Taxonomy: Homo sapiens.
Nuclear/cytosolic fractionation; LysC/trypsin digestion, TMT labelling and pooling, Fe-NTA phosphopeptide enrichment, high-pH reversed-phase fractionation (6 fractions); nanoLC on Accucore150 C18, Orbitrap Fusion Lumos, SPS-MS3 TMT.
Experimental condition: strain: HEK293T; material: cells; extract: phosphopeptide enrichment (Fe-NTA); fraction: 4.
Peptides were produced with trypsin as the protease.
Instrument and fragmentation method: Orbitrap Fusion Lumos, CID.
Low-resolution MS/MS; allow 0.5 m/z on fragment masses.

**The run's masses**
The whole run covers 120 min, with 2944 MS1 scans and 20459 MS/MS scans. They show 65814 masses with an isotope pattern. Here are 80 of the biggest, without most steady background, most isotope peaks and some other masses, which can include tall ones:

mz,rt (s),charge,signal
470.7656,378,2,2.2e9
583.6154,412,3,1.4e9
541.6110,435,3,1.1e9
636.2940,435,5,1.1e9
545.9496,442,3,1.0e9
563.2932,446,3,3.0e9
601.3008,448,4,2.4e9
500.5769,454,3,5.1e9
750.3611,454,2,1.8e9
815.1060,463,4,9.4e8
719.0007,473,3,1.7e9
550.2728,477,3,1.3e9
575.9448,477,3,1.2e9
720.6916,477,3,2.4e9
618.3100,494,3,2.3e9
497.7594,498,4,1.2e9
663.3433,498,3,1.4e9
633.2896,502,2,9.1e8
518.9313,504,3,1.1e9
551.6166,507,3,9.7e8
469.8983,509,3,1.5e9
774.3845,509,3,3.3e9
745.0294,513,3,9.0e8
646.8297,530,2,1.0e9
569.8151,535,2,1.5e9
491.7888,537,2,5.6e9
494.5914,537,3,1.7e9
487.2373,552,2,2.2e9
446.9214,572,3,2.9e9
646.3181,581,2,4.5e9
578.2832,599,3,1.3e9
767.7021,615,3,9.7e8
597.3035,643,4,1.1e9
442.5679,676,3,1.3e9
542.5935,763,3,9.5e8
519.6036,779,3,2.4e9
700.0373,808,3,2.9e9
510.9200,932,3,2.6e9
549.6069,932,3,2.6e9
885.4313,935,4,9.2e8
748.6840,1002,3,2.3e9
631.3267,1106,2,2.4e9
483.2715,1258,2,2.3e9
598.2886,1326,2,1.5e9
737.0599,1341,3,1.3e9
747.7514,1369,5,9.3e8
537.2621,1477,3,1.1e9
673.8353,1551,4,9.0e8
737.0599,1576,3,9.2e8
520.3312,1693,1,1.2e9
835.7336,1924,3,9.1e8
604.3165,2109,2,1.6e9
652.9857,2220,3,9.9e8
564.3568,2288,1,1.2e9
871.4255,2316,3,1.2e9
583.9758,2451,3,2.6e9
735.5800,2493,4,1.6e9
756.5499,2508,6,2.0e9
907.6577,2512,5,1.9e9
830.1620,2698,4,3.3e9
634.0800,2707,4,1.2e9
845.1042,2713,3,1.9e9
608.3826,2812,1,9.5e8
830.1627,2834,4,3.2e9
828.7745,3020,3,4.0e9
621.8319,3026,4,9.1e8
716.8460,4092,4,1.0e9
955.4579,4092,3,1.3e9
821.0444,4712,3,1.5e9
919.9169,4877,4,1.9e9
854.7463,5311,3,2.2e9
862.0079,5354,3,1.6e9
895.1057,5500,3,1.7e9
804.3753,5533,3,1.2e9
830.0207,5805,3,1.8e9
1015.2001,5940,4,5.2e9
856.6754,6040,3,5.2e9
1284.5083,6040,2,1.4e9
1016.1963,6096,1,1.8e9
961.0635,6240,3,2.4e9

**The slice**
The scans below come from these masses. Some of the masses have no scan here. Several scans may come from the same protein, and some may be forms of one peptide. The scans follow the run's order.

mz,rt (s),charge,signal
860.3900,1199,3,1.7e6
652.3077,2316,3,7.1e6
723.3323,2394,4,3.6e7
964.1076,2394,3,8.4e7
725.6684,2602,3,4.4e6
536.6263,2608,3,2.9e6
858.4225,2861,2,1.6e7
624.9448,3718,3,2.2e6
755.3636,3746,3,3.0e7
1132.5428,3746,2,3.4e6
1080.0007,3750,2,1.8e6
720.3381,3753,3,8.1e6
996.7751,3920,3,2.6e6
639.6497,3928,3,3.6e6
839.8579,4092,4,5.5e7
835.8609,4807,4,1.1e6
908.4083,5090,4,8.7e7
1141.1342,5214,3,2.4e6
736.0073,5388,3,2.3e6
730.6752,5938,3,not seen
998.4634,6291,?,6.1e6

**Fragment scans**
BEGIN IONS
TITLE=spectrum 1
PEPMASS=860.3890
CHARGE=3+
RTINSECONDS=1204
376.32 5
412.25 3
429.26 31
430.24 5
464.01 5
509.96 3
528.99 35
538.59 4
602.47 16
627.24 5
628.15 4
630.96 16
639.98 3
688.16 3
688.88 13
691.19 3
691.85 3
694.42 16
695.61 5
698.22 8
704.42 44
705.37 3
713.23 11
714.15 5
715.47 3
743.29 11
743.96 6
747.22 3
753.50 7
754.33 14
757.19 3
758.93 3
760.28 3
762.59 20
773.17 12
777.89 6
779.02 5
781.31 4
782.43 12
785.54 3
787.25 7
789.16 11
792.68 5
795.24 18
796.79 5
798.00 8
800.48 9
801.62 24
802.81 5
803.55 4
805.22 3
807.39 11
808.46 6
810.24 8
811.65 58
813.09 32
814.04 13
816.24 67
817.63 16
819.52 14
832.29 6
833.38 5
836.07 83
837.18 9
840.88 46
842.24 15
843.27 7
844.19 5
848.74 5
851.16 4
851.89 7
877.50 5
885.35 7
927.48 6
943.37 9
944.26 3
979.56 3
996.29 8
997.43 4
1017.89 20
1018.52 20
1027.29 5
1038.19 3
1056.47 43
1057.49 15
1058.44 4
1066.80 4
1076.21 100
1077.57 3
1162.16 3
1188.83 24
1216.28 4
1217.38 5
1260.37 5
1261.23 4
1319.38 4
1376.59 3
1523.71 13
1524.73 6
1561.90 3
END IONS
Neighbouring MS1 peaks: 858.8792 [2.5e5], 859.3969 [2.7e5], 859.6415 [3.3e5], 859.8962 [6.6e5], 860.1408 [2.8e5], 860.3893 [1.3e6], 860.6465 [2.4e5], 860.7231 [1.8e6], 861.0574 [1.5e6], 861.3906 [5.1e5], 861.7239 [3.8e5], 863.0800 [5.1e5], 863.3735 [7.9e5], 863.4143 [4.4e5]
Best candidate: (tmt)-AYYAQTS(ph)PQGM(ox)PQHPPAPQGQ, probability 98%
From: Far upstream element-binding protein 1 (FUBP1, Q96AE4)
Peak labels:
ion	m/z
y4-NH3	412.25
y4	429.26
y4 iso1	430.24
y10 2+	528.99
y11 2+	602.47
b3	627.24
y12 2+	630.96
b10-H3PO4 2+	639.98
b10 2+	688.88
y7	694.42
y7 iso1	695.61
b11-H3PO4 2+	713.23
y14 2+	743.29
b11 2+	762.59
y15-H3PO4 2+	777.89
y16 2+	877.50
b6	927.48
b14 2+ or b15-H3PO4 2+	943.37
b17-H3PO4 2+	1027.29
y10	1056.47
y10 iso1	1057.49
b17 2+	1076.21
b19 2+	1188.83
b10	1376.59
b11	1523.71
b11 iso1	1524.73

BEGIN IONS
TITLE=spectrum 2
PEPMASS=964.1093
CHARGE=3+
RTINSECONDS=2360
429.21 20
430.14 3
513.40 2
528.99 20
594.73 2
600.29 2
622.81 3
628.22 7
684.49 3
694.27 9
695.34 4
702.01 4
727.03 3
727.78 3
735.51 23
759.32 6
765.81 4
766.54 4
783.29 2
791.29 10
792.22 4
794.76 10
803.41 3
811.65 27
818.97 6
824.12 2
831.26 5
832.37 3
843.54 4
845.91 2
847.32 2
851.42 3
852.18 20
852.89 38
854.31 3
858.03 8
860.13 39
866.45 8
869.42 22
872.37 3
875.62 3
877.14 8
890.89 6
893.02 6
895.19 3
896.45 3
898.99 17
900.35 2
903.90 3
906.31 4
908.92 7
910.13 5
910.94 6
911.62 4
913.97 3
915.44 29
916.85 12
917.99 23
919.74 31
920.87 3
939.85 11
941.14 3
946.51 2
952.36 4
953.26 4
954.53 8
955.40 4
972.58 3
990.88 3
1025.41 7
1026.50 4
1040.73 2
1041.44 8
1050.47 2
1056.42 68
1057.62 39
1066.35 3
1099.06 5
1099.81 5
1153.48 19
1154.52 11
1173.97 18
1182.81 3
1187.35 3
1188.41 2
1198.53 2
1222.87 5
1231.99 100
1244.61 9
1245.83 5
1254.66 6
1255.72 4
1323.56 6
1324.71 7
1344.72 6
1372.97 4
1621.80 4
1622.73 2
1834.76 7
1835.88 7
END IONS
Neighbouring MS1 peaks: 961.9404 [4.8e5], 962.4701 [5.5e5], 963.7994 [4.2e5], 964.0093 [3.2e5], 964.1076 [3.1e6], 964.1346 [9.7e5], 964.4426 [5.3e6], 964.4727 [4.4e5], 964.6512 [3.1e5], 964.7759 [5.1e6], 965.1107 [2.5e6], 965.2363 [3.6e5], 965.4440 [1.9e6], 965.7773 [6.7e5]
Against scan 1, the neutral mass is about 311.16 Da heavier. The peaks in common include that scan's y4, y7, y10 and y10 2+. Moved by the same mass, divided by the ion's charge: that scan's b11 to 1834.76 (b14 here), b11 2+ to 917.99 (b14 2+ here), b17 2+ to 1231.99 (b20 2+ here).
Best candidate: (tmt)-QQAAYYAQTS(ph)PQGMPQHPPAPQGQ, probability 98%
From: Far upstream element-binding protein 1 (FUBP1, Q96AE4)
Peak labels:
ion	m/z
y4	429.21
y4 iso1	430.14
y10 2+	528.99
y12 2+	622.81
b4	628.22
y7	694.27
y7 iso1	695.34
y14 2+	735.51
b5	791.29
b5 iso1	792.22
b13-H3PO4 2+	803.41
y15 2+	818.97
y8	831.26
y8 iso1	832.37
b13 2+	852.18
y16 2+	869.42
b14 2+	917.99
y18-H3PO4 2+	919.74
b6	954.53
b6 iso1	955.40
b7	1025.41
b7 iso1	1026.50
y10	1056.42
y10 iso1	1057.62
b8	1153.48
b8 iso1	1154.52
b20-H3PO4 2+	1182.81
b20 2+	1231.99
y12	1244.61
b9	1254.66
b9 iso1	1255.72
b14	1834.76
b14 iso1	1835.88

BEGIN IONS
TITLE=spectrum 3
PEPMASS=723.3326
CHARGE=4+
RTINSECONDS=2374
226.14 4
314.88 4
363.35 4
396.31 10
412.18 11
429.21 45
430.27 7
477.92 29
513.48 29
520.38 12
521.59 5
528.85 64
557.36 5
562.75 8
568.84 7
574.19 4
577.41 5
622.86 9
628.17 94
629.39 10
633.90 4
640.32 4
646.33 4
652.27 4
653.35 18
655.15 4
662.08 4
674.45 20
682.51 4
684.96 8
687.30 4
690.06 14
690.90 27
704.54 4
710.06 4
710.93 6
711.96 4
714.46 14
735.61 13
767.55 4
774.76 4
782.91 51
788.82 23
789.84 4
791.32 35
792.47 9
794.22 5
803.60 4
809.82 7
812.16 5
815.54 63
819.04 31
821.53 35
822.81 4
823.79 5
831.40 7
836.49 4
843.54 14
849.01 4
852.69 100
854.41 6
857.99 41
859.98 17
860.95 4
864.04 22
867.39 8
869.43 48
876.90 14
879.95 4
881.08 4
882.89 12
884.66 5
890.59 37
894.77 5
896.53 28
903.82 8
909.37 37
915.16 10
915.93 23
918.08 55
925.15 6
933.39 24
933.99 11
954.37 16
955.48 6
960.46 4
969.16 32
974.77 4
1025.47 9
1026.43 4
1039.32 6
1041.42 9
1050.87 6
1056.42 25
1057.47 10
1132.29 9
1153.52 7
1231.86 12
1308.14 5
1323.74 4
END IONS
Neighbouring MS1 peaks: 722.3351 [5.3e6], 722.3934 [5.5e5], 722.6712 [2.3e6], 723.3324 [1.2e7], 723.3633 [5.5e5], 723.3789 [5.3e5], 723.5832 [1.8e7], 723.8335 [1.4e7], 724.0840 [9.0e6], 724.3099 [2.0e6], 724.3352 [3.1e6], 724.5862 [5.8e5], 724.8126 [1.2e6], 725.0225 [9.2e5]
The same neutral mass as scan 2, in a different charge state and at about the same time. The peaks in common include that scan's y4, y8, y10, y10 2+, y12 2+, y14 2+, y15 2+ and y16 2+.
Best candidate: (tmt)-QQAAYYAQTS(ph)PQGMPQHPPAPQGQ, probability 90%; (tmt)-QQAAYYAQT(ph)SPQGMPQHPPAPQGQ, probability 10%
The site of the modification is ambiguous.
From: Far upstream element-binding protein 1 (FUBP1, Q96AE4)
Peak labels, assuming the first:
ion	m/z
b5 2+	396.31
y4-NH3	412.18
y4	429.21
y4 iso1	430.27
y10 2+	528.85
b3	557.36
y12 2+	622.86
b4	628.17
y14 2+	735.61
b12-H3PO4 2+	774.76
b5	791.32
b5 iso1	792.47
y15 2+	819.04
b12 2+	823.79
y8	831.40
b13-H2O 2+	843.54
b13 2+	852.69
y16 2+	869.43
b14 2+	918.08
y17 2+	933.39
b6	954.37
b6 iso1	955.48
y18 2+	969.16
b7	1025.47
b7 iso1	1026.43
y19-H2O 2+	1041.42
y10	1056.42
y10 iso1	1057.47
y20 2+	1132.29
b8	1153.52
b20 2+	1231.86

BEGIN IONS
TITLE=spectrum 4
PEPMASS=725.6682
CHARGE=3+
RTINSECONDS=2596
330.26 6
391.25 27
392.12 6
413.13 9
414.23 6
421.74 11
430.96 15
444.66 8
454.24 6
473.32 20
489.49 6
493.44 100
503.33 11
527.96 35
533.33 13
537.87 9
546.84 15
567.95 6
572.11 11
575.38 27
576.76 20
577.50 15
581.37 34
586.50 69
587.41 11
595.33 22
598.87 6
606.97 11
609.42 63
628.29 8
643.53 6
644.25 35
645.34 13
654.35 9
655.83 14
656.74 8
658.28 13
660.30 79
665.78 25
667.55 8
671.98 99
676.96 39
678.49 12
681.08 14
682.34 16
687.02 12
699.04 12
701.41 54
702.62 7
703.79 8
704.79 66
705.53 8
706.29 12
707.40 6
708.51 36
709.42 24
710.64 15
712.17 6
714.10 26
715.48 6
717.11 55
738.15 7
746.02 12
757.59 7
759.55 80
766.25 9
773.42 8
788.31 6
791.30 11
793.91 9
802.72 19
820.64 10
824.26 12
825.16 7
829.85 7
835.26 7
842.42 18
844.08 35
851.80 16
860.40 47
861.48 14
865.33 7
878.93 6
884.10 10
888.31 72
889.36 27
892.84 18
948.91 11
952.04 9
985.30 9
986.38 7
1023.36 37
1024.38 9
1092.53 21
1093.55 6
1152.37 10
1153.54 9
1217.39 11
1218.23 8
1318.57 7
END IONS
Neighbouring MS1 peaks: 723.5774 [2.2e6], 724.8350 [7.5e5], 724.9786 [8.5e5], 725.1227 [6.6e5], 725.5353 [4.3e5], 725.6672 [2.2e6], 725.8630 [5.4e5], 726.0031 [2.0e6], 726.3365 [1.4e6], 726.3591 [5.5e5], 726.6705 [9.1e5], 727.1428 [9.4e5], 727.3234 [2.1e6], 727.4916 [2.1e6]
Best candidate: (tmt)-SNSGLATYS(ph)PPM(ox)GPVSER, probability 99%
From: Neurofibromin (NF1, P21359)
Peak labels:
ion	m/z
y3	391.25
y3 iso1	392.12
b2-H2O	413.13
y8 2+	444.66
y9 2+	493.44
y10-H3PO4 2+	527.96
b9-H3PO4 2+	546.84
b4	575.38
y10 2+	576.76
b10-H3PO4 2+	595.33
y11-H3PO4 2+	609.42
y6	644.25
y6 iso1	645.34
y11 2+	658.28
y12 2+	708.51
b13-H3PO4 2+	746.02
b6	759.55
b12 2+	766.25
y7-H2O	773.42
y7	791.30
b7-H2O	842.42
b7	860.40
b7 iso1	861.48
y8	888.31
y8 iso1	889.36
b15 2+	892.84
b17-H3PO4 2+	952.04
y9	985.30
b8	1023.36
b8 iso1	1024.38
b9-H3PO4	1092.53
b9-H3PO4 iso1	1093.55
y10	1152.37
y10 iso1	1153.54
y12-H3PO4	1318.57

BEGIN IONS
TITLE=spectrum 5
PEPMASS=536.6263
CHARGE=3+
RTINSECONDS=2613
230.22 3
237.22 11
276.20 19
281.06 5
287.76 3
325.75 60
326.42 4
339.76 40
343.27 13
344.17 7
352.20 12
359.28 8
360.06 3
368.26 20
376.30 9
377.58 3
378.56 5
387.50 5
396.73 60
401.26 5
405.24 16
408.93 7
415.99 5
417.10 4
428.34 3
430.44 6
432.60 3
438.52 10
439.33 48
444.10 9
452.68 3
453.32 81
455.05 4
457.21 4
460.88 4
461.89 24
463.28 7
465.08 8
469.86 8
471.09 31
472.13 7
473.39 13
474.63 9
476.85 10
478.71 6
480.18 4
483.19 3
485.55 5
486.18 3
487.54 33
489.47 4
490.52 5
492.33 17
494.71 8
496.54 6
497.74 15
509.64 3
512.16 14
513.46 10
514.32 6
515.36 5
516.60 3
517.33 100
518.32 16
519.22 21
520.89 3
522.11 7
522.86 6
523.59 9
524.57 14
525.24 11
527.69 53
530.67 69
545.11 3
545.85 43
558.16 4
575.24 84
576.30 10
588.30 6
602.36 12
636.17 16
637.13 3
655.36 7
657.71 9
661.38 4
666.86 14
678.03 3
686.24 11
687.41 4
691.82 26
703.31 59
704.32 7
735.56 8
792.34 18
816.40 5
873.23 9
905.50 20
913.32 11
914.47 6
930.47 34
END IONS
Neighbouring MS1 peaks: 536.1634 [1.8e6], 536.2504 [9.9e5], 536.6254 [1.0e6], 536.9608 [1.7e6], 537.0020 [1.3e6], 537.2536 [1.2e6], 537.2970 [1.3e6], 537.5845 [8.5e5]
Best candidate: (tmt)-GGPAS(-h2o)PGGLQGLETR, probability 90%
From: Holliday junction recognition protein (HJURP, Q8NCD3)
Peak labels:
ion	m/z
y2	276.20
y6 2+	352.20
b7-H2O 2+	359.28
b7 2+	368.26
b8 2+	396.73
y3	405.24
b9 2+	453.32
b4	512.16
b10 2+	517.33
y4	518.32
precursor-H2O 3+	530.67
b11 2+	545.85
y5	575.24
y5 iso1	576.30
b12 2+	602.36
b13 2+	666.86
y6	703.31
y6 iso1	704.32
b8	792.34
y7	816.40
b9	905.50
y9	930.47

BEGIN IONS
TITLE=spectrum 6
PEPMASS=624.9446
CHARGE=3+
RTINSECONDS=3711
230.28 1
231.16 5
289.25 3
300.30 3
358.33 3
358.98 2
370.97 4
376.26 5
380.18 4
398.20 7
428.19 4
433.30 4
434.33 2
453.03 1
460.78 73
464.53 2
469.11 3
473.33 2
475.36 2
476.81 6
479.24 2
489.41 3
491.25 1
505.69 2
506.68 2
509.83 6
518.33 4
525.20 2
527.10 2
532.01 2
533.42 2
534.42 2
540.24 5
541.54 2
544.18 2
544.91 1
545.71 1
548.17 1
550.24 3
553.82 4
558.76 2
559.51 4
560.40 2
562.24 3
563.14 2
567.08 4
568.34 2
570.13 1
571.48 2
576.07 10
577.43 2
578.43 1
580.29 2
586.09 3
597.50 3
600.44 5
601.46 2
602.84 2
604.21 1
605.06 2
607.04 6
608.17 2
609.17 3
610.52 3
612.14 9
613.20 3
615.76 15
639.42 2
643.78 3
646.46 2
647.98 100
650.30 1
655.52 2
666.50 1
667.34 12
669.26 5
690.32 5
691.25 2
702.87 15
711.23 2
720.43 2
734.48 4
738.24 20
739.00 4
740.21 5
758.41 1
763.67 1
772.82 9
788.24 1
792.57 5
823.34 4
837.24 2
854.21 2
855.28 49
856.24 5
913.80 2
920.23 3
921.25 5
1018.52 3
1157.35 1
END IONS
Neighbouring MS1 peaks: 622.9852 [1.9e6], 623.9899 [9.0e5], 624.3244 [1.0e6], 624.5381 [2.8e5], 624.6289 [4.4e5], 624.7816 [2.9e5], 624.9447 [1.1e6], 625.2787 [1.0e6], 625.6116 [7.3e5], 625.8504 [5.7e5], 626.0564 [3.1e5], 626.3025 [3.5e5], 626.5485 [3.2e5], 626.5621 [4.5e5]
Best candidate: (tmt)-YFEADPPGQVAAS(ph)PD, probability 90%
From: 5-hydroxymethyl-dUMP N-hydrolase (DNPH1, O43598)
Peak labels:
ion	m/z
y2	231.16
y3	398.20
y4	469.11
b10 2+	667.34
b11 2+	702.87
b12 2+	738.24
b4	740.21
b13-H3PO4 2+	772.82
y9-H3PO4	823.34
b5	855.28
b5 iso1	856.24
y9	921.25
y10	1018.52

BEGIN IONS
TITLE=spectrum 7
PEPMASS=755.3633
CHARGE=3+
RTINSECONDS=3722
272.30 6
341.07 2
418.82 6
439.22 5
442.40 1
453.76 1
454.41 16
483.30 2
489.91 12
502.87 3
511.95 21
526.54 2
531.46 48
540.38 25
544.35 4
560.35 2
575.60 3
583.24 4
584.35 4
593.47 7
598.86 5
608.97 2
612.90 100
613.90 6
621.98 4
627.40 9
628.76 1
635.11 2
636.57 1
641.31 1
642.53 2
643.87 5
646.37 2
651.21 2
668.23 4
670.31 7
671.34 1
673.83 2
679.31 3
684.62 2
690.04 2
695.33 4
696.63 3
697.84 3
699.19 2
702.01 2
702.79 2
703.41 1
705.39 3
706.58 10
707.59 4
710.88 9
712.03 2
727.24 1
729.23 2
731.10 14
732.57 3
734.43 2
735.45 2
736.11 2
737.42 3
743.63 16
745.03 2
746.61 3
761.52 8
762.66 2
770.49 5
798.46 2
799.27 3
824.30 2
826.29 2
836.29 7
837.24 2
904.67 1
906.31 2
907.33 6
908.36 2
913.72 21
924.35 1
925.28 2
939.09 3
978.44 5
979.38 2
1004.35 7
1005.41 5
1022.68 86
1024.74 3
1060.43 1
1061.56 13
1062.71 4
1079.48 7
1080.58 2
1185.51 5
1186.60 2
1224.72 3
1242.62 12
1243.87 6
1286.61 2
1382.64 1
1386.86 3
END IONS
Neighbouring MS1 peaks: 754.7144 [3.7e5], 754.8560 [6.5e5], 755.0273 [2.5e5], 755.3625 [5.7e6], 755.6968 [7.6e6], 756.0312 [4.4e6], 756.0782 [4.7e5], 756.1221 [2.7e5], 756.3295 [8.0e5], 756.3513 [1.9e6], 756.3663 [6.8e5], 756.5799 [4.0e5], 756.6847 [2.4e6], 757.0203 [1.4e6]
Best candidate: (tmt)-GSEGYLAATYPTVGQTS(ph)PR, probability 98%
From: Neurofibromin (NF1, P21359)
Peak labels:
ion	m/z
y2	272.30
y3	439.22
b7 2+ or y8-H2O 2+	454.41
b8 2+	489.91
y9 2+	511.95
b9-H2O 2+	531.46
b9 2+ or y4	540.38
y10-H3PO4 2+	544.35
y10 2+	593.47
b10-H2O 2+	612.90
b10 2+	621.98
y6-H3PO4	627.40
y11 2+	643.87
y5	668.23
y12 2+	679.31
b5-H2O	705.39
b13 2+	770.49
b6	836.29
b6 iso1	837.24
b16 2+	913.72
y8	925.28
b8	978.44
b8 iso1	979.38
y9	1022.68
b9-H2O	1061.56
b9-H2O iso1	1062.71
b9	1079.48
b9 iso1	1080.58
y10	1185.51
y10 iso1	1186.60
b10	1242.62

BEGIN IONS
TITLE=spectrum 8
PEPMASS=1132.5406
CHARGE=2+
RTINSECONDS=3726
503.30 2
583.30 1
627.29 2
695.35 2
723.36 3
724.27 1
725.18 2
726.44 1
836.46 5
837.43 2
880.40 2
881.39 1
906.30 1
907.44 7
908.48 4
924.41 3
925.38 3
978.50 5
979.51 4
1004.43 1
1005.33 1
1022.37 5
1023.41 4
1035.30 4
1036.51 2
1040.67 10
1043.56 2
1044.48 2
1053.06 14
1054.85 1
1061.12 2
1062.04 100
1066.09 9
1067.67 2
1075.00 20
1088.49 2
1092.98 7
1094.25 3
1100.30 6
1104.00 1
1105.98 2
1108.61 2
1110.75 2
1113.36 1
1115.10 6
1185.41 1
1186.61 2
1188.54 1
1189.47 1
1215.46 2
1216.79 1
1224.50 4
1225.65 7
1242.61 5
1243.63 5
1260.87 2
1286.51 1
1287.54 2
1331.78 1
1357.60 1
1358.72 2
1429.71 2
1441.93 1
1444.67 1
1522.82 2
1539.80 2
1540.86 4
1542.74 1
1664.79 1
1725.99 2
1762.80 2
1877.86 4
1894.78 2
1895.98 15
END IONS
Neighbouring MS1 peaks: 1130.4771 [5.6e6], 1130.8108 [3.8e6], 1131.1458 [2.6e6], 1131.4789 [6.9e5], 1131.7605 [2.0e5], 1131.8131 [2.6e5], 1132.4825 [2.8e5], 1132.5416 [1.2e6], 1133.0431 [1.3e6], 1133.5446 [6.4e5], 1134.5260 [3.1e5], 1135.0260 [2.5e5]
Same neutral mass as scan 7, in a different charge state and at about the same time. Shared peaks include scan 7's b6, b8, b10, y8 and y9.
Best candidate: (tmt)-GSEGYLAATYPTVGQTS(ph)PR, probability 80%; (tmt)-GSEGYLAATYPTVGQT(ph)SPR, probability 10%
The site of the modification is ambiguous.
From: Neurofibromin (NF1, P21359)
Peak labels, assuming the first:
ion	m/z
b3	503.30
y6-H3PO4	627.29
b5	723.36
b5 iso1	724.27
y6	725.18
y7-H3PO4	726.44
b6	836.46
b6 iso1	837.43
y9-H3PO4	924.41
y8	925.38
b8	978.50
b8 iso1	979.51
y9	1022.37
y11-H3PO4	1188.54
y11-H3PO4 iso1	1189.47
b10-H2O	1224.50
b10	1242.61
b10 iso1	1243.63
b13	1539.80
b17-H3PO4	1894.78

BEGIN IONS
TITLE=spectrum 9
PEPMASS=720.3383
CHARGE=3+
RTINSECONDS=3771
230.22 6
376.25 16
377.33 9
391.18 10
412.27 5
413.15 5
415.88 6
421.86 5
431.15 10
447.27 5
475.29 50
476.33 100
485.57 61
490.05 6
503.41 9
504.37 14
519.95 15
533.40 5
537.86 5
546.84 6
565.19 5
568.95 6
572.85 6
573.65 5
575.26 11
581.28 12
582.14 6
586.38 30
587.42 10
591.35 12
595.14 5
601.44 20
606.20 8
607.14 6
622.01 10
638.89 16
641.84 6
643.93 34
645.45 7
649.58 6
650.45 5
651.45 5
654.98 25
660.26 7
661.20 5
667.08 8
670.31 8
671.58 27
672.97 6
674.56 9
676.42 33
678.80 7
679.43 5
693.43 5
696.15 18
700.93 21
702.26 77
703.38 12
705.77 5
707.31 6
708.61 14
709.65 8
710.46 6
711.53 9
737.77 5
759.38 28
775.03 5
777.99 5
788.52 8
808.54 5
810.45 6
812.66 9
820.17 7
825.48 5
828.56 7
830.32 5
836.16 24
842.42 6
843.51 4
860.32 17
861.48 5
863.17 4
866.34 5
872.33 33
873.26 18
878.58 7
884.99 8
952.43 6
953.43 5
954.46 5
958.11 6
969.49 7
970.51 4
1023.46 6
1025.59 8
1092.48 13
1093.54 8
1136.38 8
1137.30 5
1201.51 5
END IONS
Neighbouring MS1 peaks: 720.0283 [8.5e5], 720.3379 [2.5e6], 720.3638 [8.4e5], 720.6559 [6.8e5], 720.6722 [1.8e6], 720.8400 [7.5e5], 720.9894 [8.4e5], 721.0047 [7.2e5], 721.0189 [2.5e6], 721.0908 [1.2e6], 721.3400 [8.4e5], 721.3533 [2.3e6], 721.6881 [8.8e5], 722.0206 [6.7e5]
Relative to scan 4, the neutral mass is about 15.99 Da lighter. Shared peaks include that scan's b4, b6, b7, b8 and y3. Shifted by that mass, divided by the ion's charge: that scan's b15 2+ to 884.99, y8 to 872.33, y9 to 969.49, y9 2+ to 485.57, y10 to 1136.38.
Best candidate: (tmt)-SNSGLATYS(ph)PPMGPVSER, probability 98%
From: Neurofibromin (NF1, P21359)
Peak labels:
ion	m/z
y3	391.18
b2-H2O	413.15
b2	431.15
y9-H2O 2+	476.33
y9 2+	485.57
y10-H3PO4 2+	519.95
b9-H3PO4 2+	546.84
b4	575.26
y11-H3PO4 2+	601.44
b5-H2O	670.31
y12 2+	700.93
b6	759.38
b15-H3PO4 2+	836.16
b7	860.32
b7 iso1	861.48
y8	872.33
y8 iso1	873.26
b15 2+	884.99
y9	969.49
y9 iso1	970.51
b8	1023.46
b9-H3PO4	1092.48
b9-H3PO4 iso1	1093.54
y10	1136.38
y10 iso1	1137.30
y11-H3PO4	1201.51

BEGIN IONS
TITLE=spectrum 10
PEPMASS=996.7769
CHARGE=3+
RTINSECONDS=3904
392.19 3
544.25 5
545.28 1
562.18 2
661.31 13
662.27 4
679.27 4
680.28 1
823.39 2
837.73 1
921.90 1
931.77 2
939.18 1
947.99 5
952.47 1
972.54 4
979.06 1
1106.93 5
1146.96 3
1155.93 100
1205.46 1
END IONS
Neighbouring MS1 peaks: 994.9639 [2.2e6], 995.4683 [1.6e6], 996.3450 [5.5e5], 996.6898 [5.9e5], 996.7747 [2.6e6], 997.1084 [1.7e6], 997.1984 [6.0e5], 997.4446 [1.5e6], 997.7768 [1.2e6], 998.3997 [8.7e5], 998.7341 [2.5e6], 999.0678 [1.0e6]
Best candidate: (ac)-ADYSTVPPPS(ph)SGSAGGGGGGGGGGGVNDAFK(tmt), probability 20%; (ac)-ADYSTVPPPSS(ph)GSAGGGGGGGGGGGVNDAFK(tmt), probability 20%; (ac)-ADYSTVPPPSSGS(ph)AGGGGGGGGGGGVNDAFK(tmt), probability 15%
The site of the modification is ambiguous.
From: Far upstream element-binding protein 1 (FUBP1, Q96AE4), if the peptide is right
Peak labels, assuming the first:
ion	m/z
b3	392.19
b5-H2O	562.18
b6-H2O or y13 2+	661.31
b6	679.27
b6 iso1	680.28
y5	823.39
y25 2+	1155.93

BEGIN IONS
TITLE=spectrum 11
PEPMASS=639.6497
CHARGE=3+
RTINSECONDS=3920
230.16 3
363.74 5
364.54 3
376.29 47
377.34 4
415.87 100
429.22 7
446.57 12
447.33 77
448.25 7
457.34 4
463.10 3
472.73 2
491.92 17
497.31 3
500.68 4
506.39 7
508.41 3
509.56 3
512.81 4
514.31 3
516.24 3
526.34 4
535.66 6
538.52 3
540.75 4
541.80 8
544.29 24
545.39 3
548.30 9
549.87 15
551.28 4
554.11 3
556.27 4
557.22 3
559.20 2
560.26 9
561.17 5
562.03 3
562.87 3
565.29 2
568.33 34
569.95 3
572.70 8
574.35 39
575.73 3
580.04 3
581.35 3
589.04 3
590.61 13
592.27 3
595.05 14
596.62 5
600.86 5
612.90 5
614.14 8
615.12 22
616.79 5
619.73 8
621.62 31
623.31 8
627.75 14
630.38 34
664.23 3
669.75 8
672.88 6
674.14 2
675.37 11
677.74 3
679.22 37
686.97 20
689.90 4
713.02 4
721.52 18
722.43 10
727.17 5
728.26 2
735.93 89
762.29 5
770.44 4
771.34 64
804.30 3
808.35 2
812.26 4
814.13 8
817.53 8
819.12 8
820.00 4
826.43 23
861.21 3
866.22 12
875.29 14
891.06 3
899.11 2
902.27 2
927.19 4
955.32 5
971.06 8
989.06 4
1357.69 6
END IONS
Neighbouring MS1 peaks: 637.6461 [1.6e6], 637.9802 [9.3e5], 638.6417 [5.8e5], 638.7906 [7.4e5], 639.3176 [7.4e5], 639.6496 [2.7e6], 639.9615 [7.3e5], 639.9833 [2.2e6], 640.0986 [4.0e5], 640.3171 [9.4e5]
Best candidate: (tmt)-DAQPSFS(ph)AEDIAK(tmt), probability 55%; (tmt)-DAQPS(ph)FSAEDIAK(tmt), probability 45%
The site of the modification is ambiguous.
From: DNA replication licensing factor MCM3 (MCM3, P25205)
Peak labels, assuming the first:
ion	m/z
y1	376.29
y1 iso1	377.34
y2	447.33
y2 iso1	448.25
a3	516.24
b3	544.29
b3 iso1	545.39
b8-H2O 2+	548.30
y3	560.26
b9-H3PO4 2+	572.70
y8 2+	595.05
b9 2+	621.62
b4-H2O	623.31
b10-H3PO4 2+	630.38
y4	675.37
b10 2+	679.22
b11-H3PO4 2+	686.97
b11 2+	735.93
b12 2+	771.34
y5	804.30
b6 or y6	875.29

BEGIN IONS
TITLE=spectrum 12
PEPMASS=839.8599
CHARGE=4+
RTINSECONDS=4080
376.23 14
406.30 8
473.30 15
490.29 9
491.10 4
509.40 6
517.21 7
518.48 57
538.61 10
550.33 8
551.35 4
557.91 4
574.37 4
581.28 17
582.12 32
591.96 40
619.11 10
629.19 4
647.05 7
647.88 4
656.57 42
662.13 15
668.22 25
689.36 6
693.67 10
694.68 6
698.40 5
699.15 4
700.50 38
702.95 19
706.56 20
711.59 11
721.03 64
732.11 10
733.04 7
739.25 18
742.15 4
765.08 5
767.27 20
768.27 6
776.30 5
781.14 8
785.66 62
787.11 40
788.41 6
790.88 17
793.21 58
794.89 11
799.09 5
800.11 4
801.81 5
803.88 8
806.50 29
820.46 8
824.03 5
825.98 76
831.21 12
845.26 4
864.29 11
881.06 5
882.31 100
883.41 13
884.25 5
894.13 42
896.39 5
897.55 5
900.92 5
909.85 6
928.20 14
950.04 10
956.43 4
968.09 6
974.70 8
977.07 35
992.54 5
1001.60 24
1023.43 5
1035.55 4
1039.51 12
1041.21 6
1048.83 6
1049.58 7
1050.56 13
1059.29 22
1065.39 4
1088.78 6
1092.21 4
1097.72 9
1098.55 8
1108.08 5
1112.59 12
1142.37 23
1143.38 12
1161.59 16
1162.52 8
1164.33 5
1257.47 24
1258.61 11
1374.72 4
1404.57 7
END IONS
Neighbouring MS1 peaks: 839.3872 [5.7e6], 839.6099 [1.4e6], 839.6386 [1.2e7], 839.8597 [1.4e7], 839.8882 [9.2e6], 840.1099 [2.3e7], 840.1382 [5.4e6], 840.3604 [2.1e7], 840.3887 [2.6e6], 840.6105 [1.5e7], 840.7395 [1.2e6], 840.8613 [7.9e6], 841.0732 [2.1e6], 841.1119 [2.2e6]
Best candidate: (tmt)-DGDSYDPYDFS(ph)DTEEEM(ox)PQVHTPK(tmt), probability 55%; (tmt)-DGDSYDPYDFSDT(ph)EEEM(ox)PQVHTPK(tmt), probability 45%
The site of the modification is ambiguous.
From: DNA replication licensing factor MCM3 (MCM3, P25205)
Peak labels, assuming the first:
ion	m/z
y1	376.23
y2	473.30
b3	517.21
y7 2+	518.48
y3	574.37
y8 2+	591.96
y9 2+	656.57
b10 2+	702.95
y4	711.59
y10 2+	721.03
y16 3+ or a5	739.25
b5	767.27
b5 iso1	768.27
y11 2+	785.66
y18-H3PO4 3+ or y17 3+	793.21
b12-H3PO4 2+	794.89
y18 3+	825.98
b13-H3PO4 2+	845.26
b6-H2O or y19 3+	864.29
b6	882.31
b6 iso1	883.41
b14-H3PO4 2+	909.85
b14-H2O 2+	950.04
b15-H3PO4 2+	974.70
y14 2+	977.07
y15-H3PO4 2+	1001.60
b15 2+	1023.43
y7	1035.55
y15 2+	1050.56
y16-H3PO4 2+	1059.29
y16 2+	1108.08
b17-H3PO4 2+	1112.59
b8	1142.37
b8 iso1	1143.38
b17 2+	1161.59
b9	1257.47
b9 iso1	1258.61
b10	1404.57

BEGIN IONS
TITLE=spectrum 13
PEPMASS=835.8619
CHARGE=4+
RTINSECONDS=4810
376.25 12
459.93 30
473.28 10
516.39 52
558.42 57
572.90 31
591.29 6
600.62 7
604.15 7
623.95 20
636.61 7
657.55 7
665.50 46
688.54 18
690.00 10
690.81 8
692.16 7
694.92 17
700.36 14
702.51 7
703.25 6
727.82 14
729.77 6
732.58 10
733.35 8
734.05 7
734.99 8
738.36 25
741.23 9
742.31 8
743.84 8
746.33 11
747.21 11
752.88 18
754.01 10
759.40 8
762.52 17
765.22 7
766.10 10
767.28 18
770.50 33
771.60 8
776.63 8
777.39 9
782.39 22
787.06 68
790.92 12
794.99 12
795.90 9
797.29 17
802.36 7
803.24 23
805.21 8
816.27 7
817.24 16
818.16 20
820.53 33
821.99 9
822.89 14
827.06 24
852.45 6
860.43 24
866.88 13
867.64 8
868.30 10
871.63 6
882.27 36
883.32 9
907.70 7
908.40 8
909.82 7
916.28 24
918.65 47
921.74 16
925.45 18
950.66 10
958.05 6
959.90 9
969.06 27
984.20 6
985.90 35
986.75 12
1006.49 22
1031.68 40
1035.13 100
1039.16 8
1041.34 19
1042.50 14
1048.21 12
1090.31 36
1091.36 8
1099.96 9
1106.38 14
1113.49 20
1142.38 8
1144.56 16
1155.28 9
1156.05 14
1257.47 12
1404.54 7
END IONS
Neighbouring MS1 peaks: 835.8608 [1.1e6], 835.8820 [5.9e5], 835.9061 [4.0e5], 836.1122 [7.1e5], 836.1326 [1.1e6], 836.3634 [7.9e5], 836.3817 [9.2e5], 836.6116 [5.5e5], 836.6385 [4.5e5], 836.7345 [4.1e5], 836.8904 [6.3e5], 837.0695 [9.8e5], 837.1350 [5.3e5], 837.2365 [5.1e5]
Best candidate: (tmt)-DGDSYDPYDFSDTEEEMPQVHT(ph)PK(tmt), probability 99%
From: DNA replication licensing factor MCM3 (MCM3, P25205)
Peak labels:
ion	m/z
y1	376.25
y2	473.28
y7 2+	558.42
b4	604.15
y8 2+	623.95
y9 2+	688.54
y10 2+	752.88
b5	767.28
b12-H2O 2+	794.99
y18 3+	820.53
y12 2+	868.30
b6	882.27
b6 iso1	883.32
b14 2+	918.65
y13 2+	925.45
y14 2+	969.06
b16 2+	1048.21
y16 2+	1099.96
b17 2+	1113.49
b8	1142.38
b9	1257.47
b10	1404.54

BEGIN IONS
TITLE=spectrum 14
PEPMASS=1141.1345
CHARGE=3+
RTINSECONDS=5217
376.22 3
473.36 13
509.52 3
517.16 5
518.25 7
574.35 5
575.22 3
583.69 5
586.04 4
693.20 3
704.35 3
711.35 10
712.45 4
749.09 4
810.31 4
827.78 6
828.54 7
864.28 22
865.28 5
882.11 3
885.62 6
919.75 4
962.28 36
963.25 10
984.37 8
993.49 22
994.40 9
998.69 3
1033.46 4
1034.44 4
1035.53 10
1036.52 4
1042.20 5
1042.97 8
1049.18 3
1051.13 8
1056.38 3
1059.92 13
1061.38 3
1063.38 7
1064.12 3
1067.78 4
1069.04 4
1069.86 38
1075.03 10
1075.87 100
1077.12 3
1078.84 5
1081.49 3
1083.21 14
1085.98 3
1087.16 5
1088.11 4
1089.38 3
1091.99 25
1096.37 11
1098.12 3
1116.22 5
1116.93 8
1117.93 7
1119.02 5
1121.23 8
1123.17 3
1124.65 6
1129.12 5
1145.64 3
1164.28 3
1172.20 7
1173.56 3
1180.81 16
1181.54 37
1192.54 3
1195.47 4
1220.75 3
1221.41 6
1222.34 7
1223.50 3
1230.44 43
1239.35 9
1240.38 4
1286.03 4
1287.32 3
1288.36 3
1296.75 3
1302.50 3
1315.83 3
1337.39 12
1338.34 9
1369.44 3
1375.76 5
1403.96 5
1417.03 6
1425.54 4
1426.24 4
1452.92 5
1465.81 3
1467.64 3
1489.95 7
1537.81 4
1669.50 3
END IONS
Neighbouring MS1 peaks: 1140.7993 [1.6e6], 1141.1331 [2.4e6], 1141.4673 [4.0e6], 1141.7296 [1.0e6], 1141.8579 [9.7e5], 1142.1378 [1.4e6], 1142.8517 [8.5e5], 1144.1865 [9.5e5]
Best candidate: (tmt)-DGDS(ph)YDPYDFS(ph)DTEEEMPQVHTPK(tmt) as its M+1 isotope, probability 95%
From: DNA replication licensing factor MCM3 (MCM3, P25205)
Peak labels:
ion	m/z
y1	376.22
y2	473.36
b3	517.16
y3	574.35
y4	711.35
y4 iso1	712.45
b6-H3PO4	864.28
b6-H3PO4 iso1	865.28
b6	962.28
b6 iso1	963.25
y15-H3PO4 2+ or y23-H3PO4 3+	993.49
y7	1035.53
y7 iso1	1036.52
y16-H3PO4 2+	1051.13
b15 2+	1063.38
b16-H3PO4 2+	1078.84
y17 2+	1181.54
b8	1222.34
b8 iso1	1223.50
y18 2+	1230.44
b9-H3PO4	1239.35
b9-H3PO4 iso1	1240.38
b9	1337.39
b9 iso1	1338.34
b22-H3PO4 2+	1425.54

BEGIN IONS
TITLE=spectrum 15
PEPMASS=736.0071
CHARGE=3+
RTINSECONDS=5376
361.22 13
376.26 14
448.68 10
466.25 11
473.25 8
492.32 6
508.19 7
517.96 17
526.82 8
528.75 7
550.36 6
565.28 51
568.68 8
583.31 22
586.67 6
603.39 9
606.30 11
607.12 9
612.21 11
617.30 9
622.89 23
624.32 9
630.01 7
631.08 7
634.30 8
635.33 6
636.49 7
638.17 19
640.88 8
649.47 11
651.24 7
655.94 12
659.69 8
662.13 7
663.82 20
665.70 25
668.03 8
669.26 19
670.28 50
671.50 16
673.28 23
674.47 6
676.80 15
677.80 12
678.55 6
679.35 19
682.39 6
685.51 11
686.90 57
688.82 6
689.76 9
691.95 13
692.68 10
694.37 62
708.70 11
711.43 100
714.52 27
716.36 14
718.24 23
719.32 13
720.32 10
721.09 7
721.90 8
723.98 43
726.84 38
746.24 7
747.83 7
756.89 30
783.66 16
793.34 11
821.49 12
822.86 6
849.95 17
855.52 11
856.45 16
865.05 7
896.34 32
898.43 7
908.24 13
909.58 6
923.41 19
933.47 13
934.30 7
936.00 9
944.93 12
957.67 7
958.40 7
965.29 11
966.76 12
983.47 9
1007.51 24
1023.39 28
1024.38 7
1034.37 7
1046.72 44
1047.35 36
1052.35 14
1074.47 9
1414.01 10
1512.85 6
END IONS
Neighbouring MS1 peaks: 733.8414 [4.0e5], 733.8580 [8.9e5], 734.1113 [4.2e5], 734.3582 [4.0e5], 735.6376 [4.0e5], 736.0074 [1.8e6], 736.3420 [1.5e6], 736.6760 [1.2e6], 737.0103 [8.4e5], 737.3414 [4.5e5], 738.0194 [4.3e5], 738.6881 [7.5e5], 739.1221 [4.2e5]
Best candidate: (tmt)-AS(ph)LSDLSSLDDVEGM(ox)SVR, probability 50%; (tmt)-ASLS(ph)DLSSLDDVEGM(ox)SVR, probability 45%
The site of the modification is ambiguous.
From: E3 ubiquitin-protein ligase RNF34 (RNF34, Q969K3)
Peak labels, assuming the first:
ion	m/z
y3	361.22
y4	508.19
y5	565.28
y10 2+	568.68
y11 2+	612.21
b10-H2O 2+	640.88
y12 2+	655.94
y6	694.37
b12-H2O 2+	747.83
b12 2+	756.89
y7	793.34
b13 2+	821.49
b14 2+	849.95
b6	896.34
y8	908.24
b15 2+	923.41
b7	983.47
b17-H2O 2+	1007.51
y9	1023.39
y9 iso1	1024.38
b12	1512.85

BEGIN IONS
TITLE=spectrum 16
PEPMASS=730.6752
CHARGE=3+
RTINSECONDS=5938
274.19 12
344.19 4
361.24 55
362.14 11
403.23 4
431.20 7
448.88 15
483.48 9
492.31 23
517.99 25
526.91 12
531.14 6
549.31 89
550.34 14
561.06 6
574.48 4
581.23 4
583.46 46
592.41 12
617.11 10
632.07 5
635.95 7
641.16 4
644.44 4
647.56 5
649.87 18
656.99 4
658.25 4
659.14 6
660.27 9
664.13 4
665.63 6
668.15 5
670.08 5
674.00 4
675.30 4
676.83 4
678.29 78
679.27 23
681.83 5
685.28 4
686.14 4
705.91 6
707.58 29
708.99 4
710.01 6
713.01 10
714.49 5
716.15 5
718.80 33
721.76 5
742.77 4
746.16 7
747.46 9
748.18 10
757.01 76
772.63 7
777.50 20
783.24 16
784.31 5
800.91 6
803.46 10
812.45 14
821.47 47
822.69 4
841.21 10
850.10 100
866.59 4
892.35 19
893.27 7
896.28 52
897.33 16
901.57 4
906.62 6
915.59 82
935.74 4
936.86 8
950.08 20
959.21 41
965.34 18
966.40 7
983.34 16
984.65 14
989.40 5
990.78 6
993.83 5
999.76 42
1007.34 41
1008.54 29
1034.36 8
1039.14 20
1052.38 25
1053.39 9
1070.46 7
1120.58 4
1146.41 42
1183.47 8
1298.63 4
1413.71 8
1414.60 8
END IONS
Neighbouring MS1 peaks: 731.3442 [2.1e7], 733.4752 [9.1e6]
Best candidate: (tmt)-AS(ph)LSDLSSLDDVEGMSVR, probability 80%; (tmt)-ASLS(ph)DLSSLDDVEGMSVR, probability 20%
The site of the modification is ambiguous.
From: E3 ubiquitin-protein ligase RNF34 (RNF34, Q969K3)
Peak labels, assuming the first:
ion	m/z
y2	274.19
y3-NH3	344.19
y3	361.24
y3 iso1	362.14
b6 2+	448.88
y4	492.31
y5	549.31
y5 iso1	550.34
y10 2+	561.06
b3	581.23
b9-H2O 2+	583.46
b9 2+	592.41
b10 2+	649.87
y6-H2O	660.27
y6	678.29
y6 iso1	679.27
b5-H3PO4	685.28
b11 2+	707.58
b12 2+	757.01
b13-H3PO4 2+	772.63
y7	777.50
b5	783.24
b5 iso1	784.31
b14-H3PO4 2+	800.91
b13-H2O 2+	812.45
b13 2+	821.47
b14 2+	850.10
b15-H3PO4 2+	866.59
y8	892.35
y8 iso1	893.27
b6	896.28
b6 iso1	897.33
b15 2+	915.59
b16-H2O 2+	950.08
b16 2+	959.21
b7-H2O	965.34
b7-H2O iso1	966.40
b7	983.34
b17-H2O 2+	999.76
y9	1007.34
b8-H2O	1052.38
b8-H2O iso1	1053.39
b8	1070.46
y10	1120.58
b9	1183.47
b10	1298.63
b11	1413.71

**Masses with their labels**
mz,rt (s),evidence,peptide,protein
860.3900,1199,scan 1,(tmt)-AYYAQTS(ph)PQGM(ox)PQHPPAPQGQ,FUBP1
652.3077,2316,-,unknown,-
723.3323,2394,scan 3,(tmt)-QQAAYYAQTS(ph)PQGMPQHPPAPQGQ (site uncertain),FUBP1
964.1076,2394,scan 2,(tmt)-QQAAYYAQTS(ph)PQGMPQHPPAPQGQ,FUBP1
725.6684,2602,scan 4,(tmt)-SNSGLATYS(ph)PPM(ox)GPVSER,NF1
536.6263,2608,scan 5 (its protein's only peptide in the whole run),(tmt)-GGPAS(-h2o)PGGLQGLETR,HJURP (rests on one peptide)
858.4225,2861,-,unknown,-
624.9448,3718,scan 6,(tmt)-YFEADPPGQVAAS(ph)PD,DNPH1
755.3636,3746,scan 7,(tmt)-GSEGYLAATYPTVGQTS(ph)PR,NF1
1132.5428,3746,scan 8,(tmt)-GSEGYLAATYPTVGQTS(ph)PR (site uncertain),NF1
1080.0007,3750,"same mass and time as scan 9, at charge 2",(tmt)-SNSGLATYS(ph)PPMGPVSER,NF1
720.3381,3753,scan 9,(tmt)-SNSGLATYS(ph)PPMGPVSER,NF1
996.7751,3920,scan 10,(ac)-ADYSTVPPPS(ph)SGSAGGGGGGGGGGGVNDAFK(tmt) (only a guess),"FUBP1, if the peptide is right"
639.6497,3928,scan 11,(tmt)-DAQPSFS(ph)AEDIAK(tmt) (site uncertain),MCM3
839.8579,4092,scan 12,(tmt)-DGDSYDPYDFS(ph)DTEEEM(ox)PQVHTPK(tmt) (site uncertain),MCM3
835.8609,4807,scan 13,(tmt)-DGDSYDPYDFSDTEEEMPQVHT(ph)PK(tmt),MCM3
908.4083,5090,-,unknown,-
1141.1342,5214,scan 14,(tmt)-DGDS(ph)YDPYDFS(ph)DTEEEMPQVHTPK(tmt) as its M+1 isotope,MCM3
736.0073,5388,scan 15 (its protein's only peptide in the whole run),(tmt)-AS(ph)LSDLSSLDDVEGM(ox)SVR (site uncertain),RNF34 (rests on one peptide)
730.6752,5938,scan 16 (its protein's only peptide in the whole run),(tmt)-AS(ph)LSDLSSLDDVEGMSVR (site uncertain),RNF34 (rests on one peptide)
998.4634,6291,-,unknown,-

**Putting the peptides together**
- Scans 1, 2 and 3: 2 peptides of Far upstream element-binding protein 1 (FUBP1, Q96AE4). These scans cover residues 621-644 of its 644 residues. Scan 10 may belong here too.
- Scans 4, 7, 8 and 9: 2 peptides of Neurofibromin (NF1, P21359). These scans cover residues 856-873 and 2499-2517 of its 2839 residues.
- Scans 11, 12, 13 and 14: 2 peptides of DNA replication licensing factor MCM3 (MCM3, P25205). These scans cover residues 271-283 and 701-724 of its 808 residues.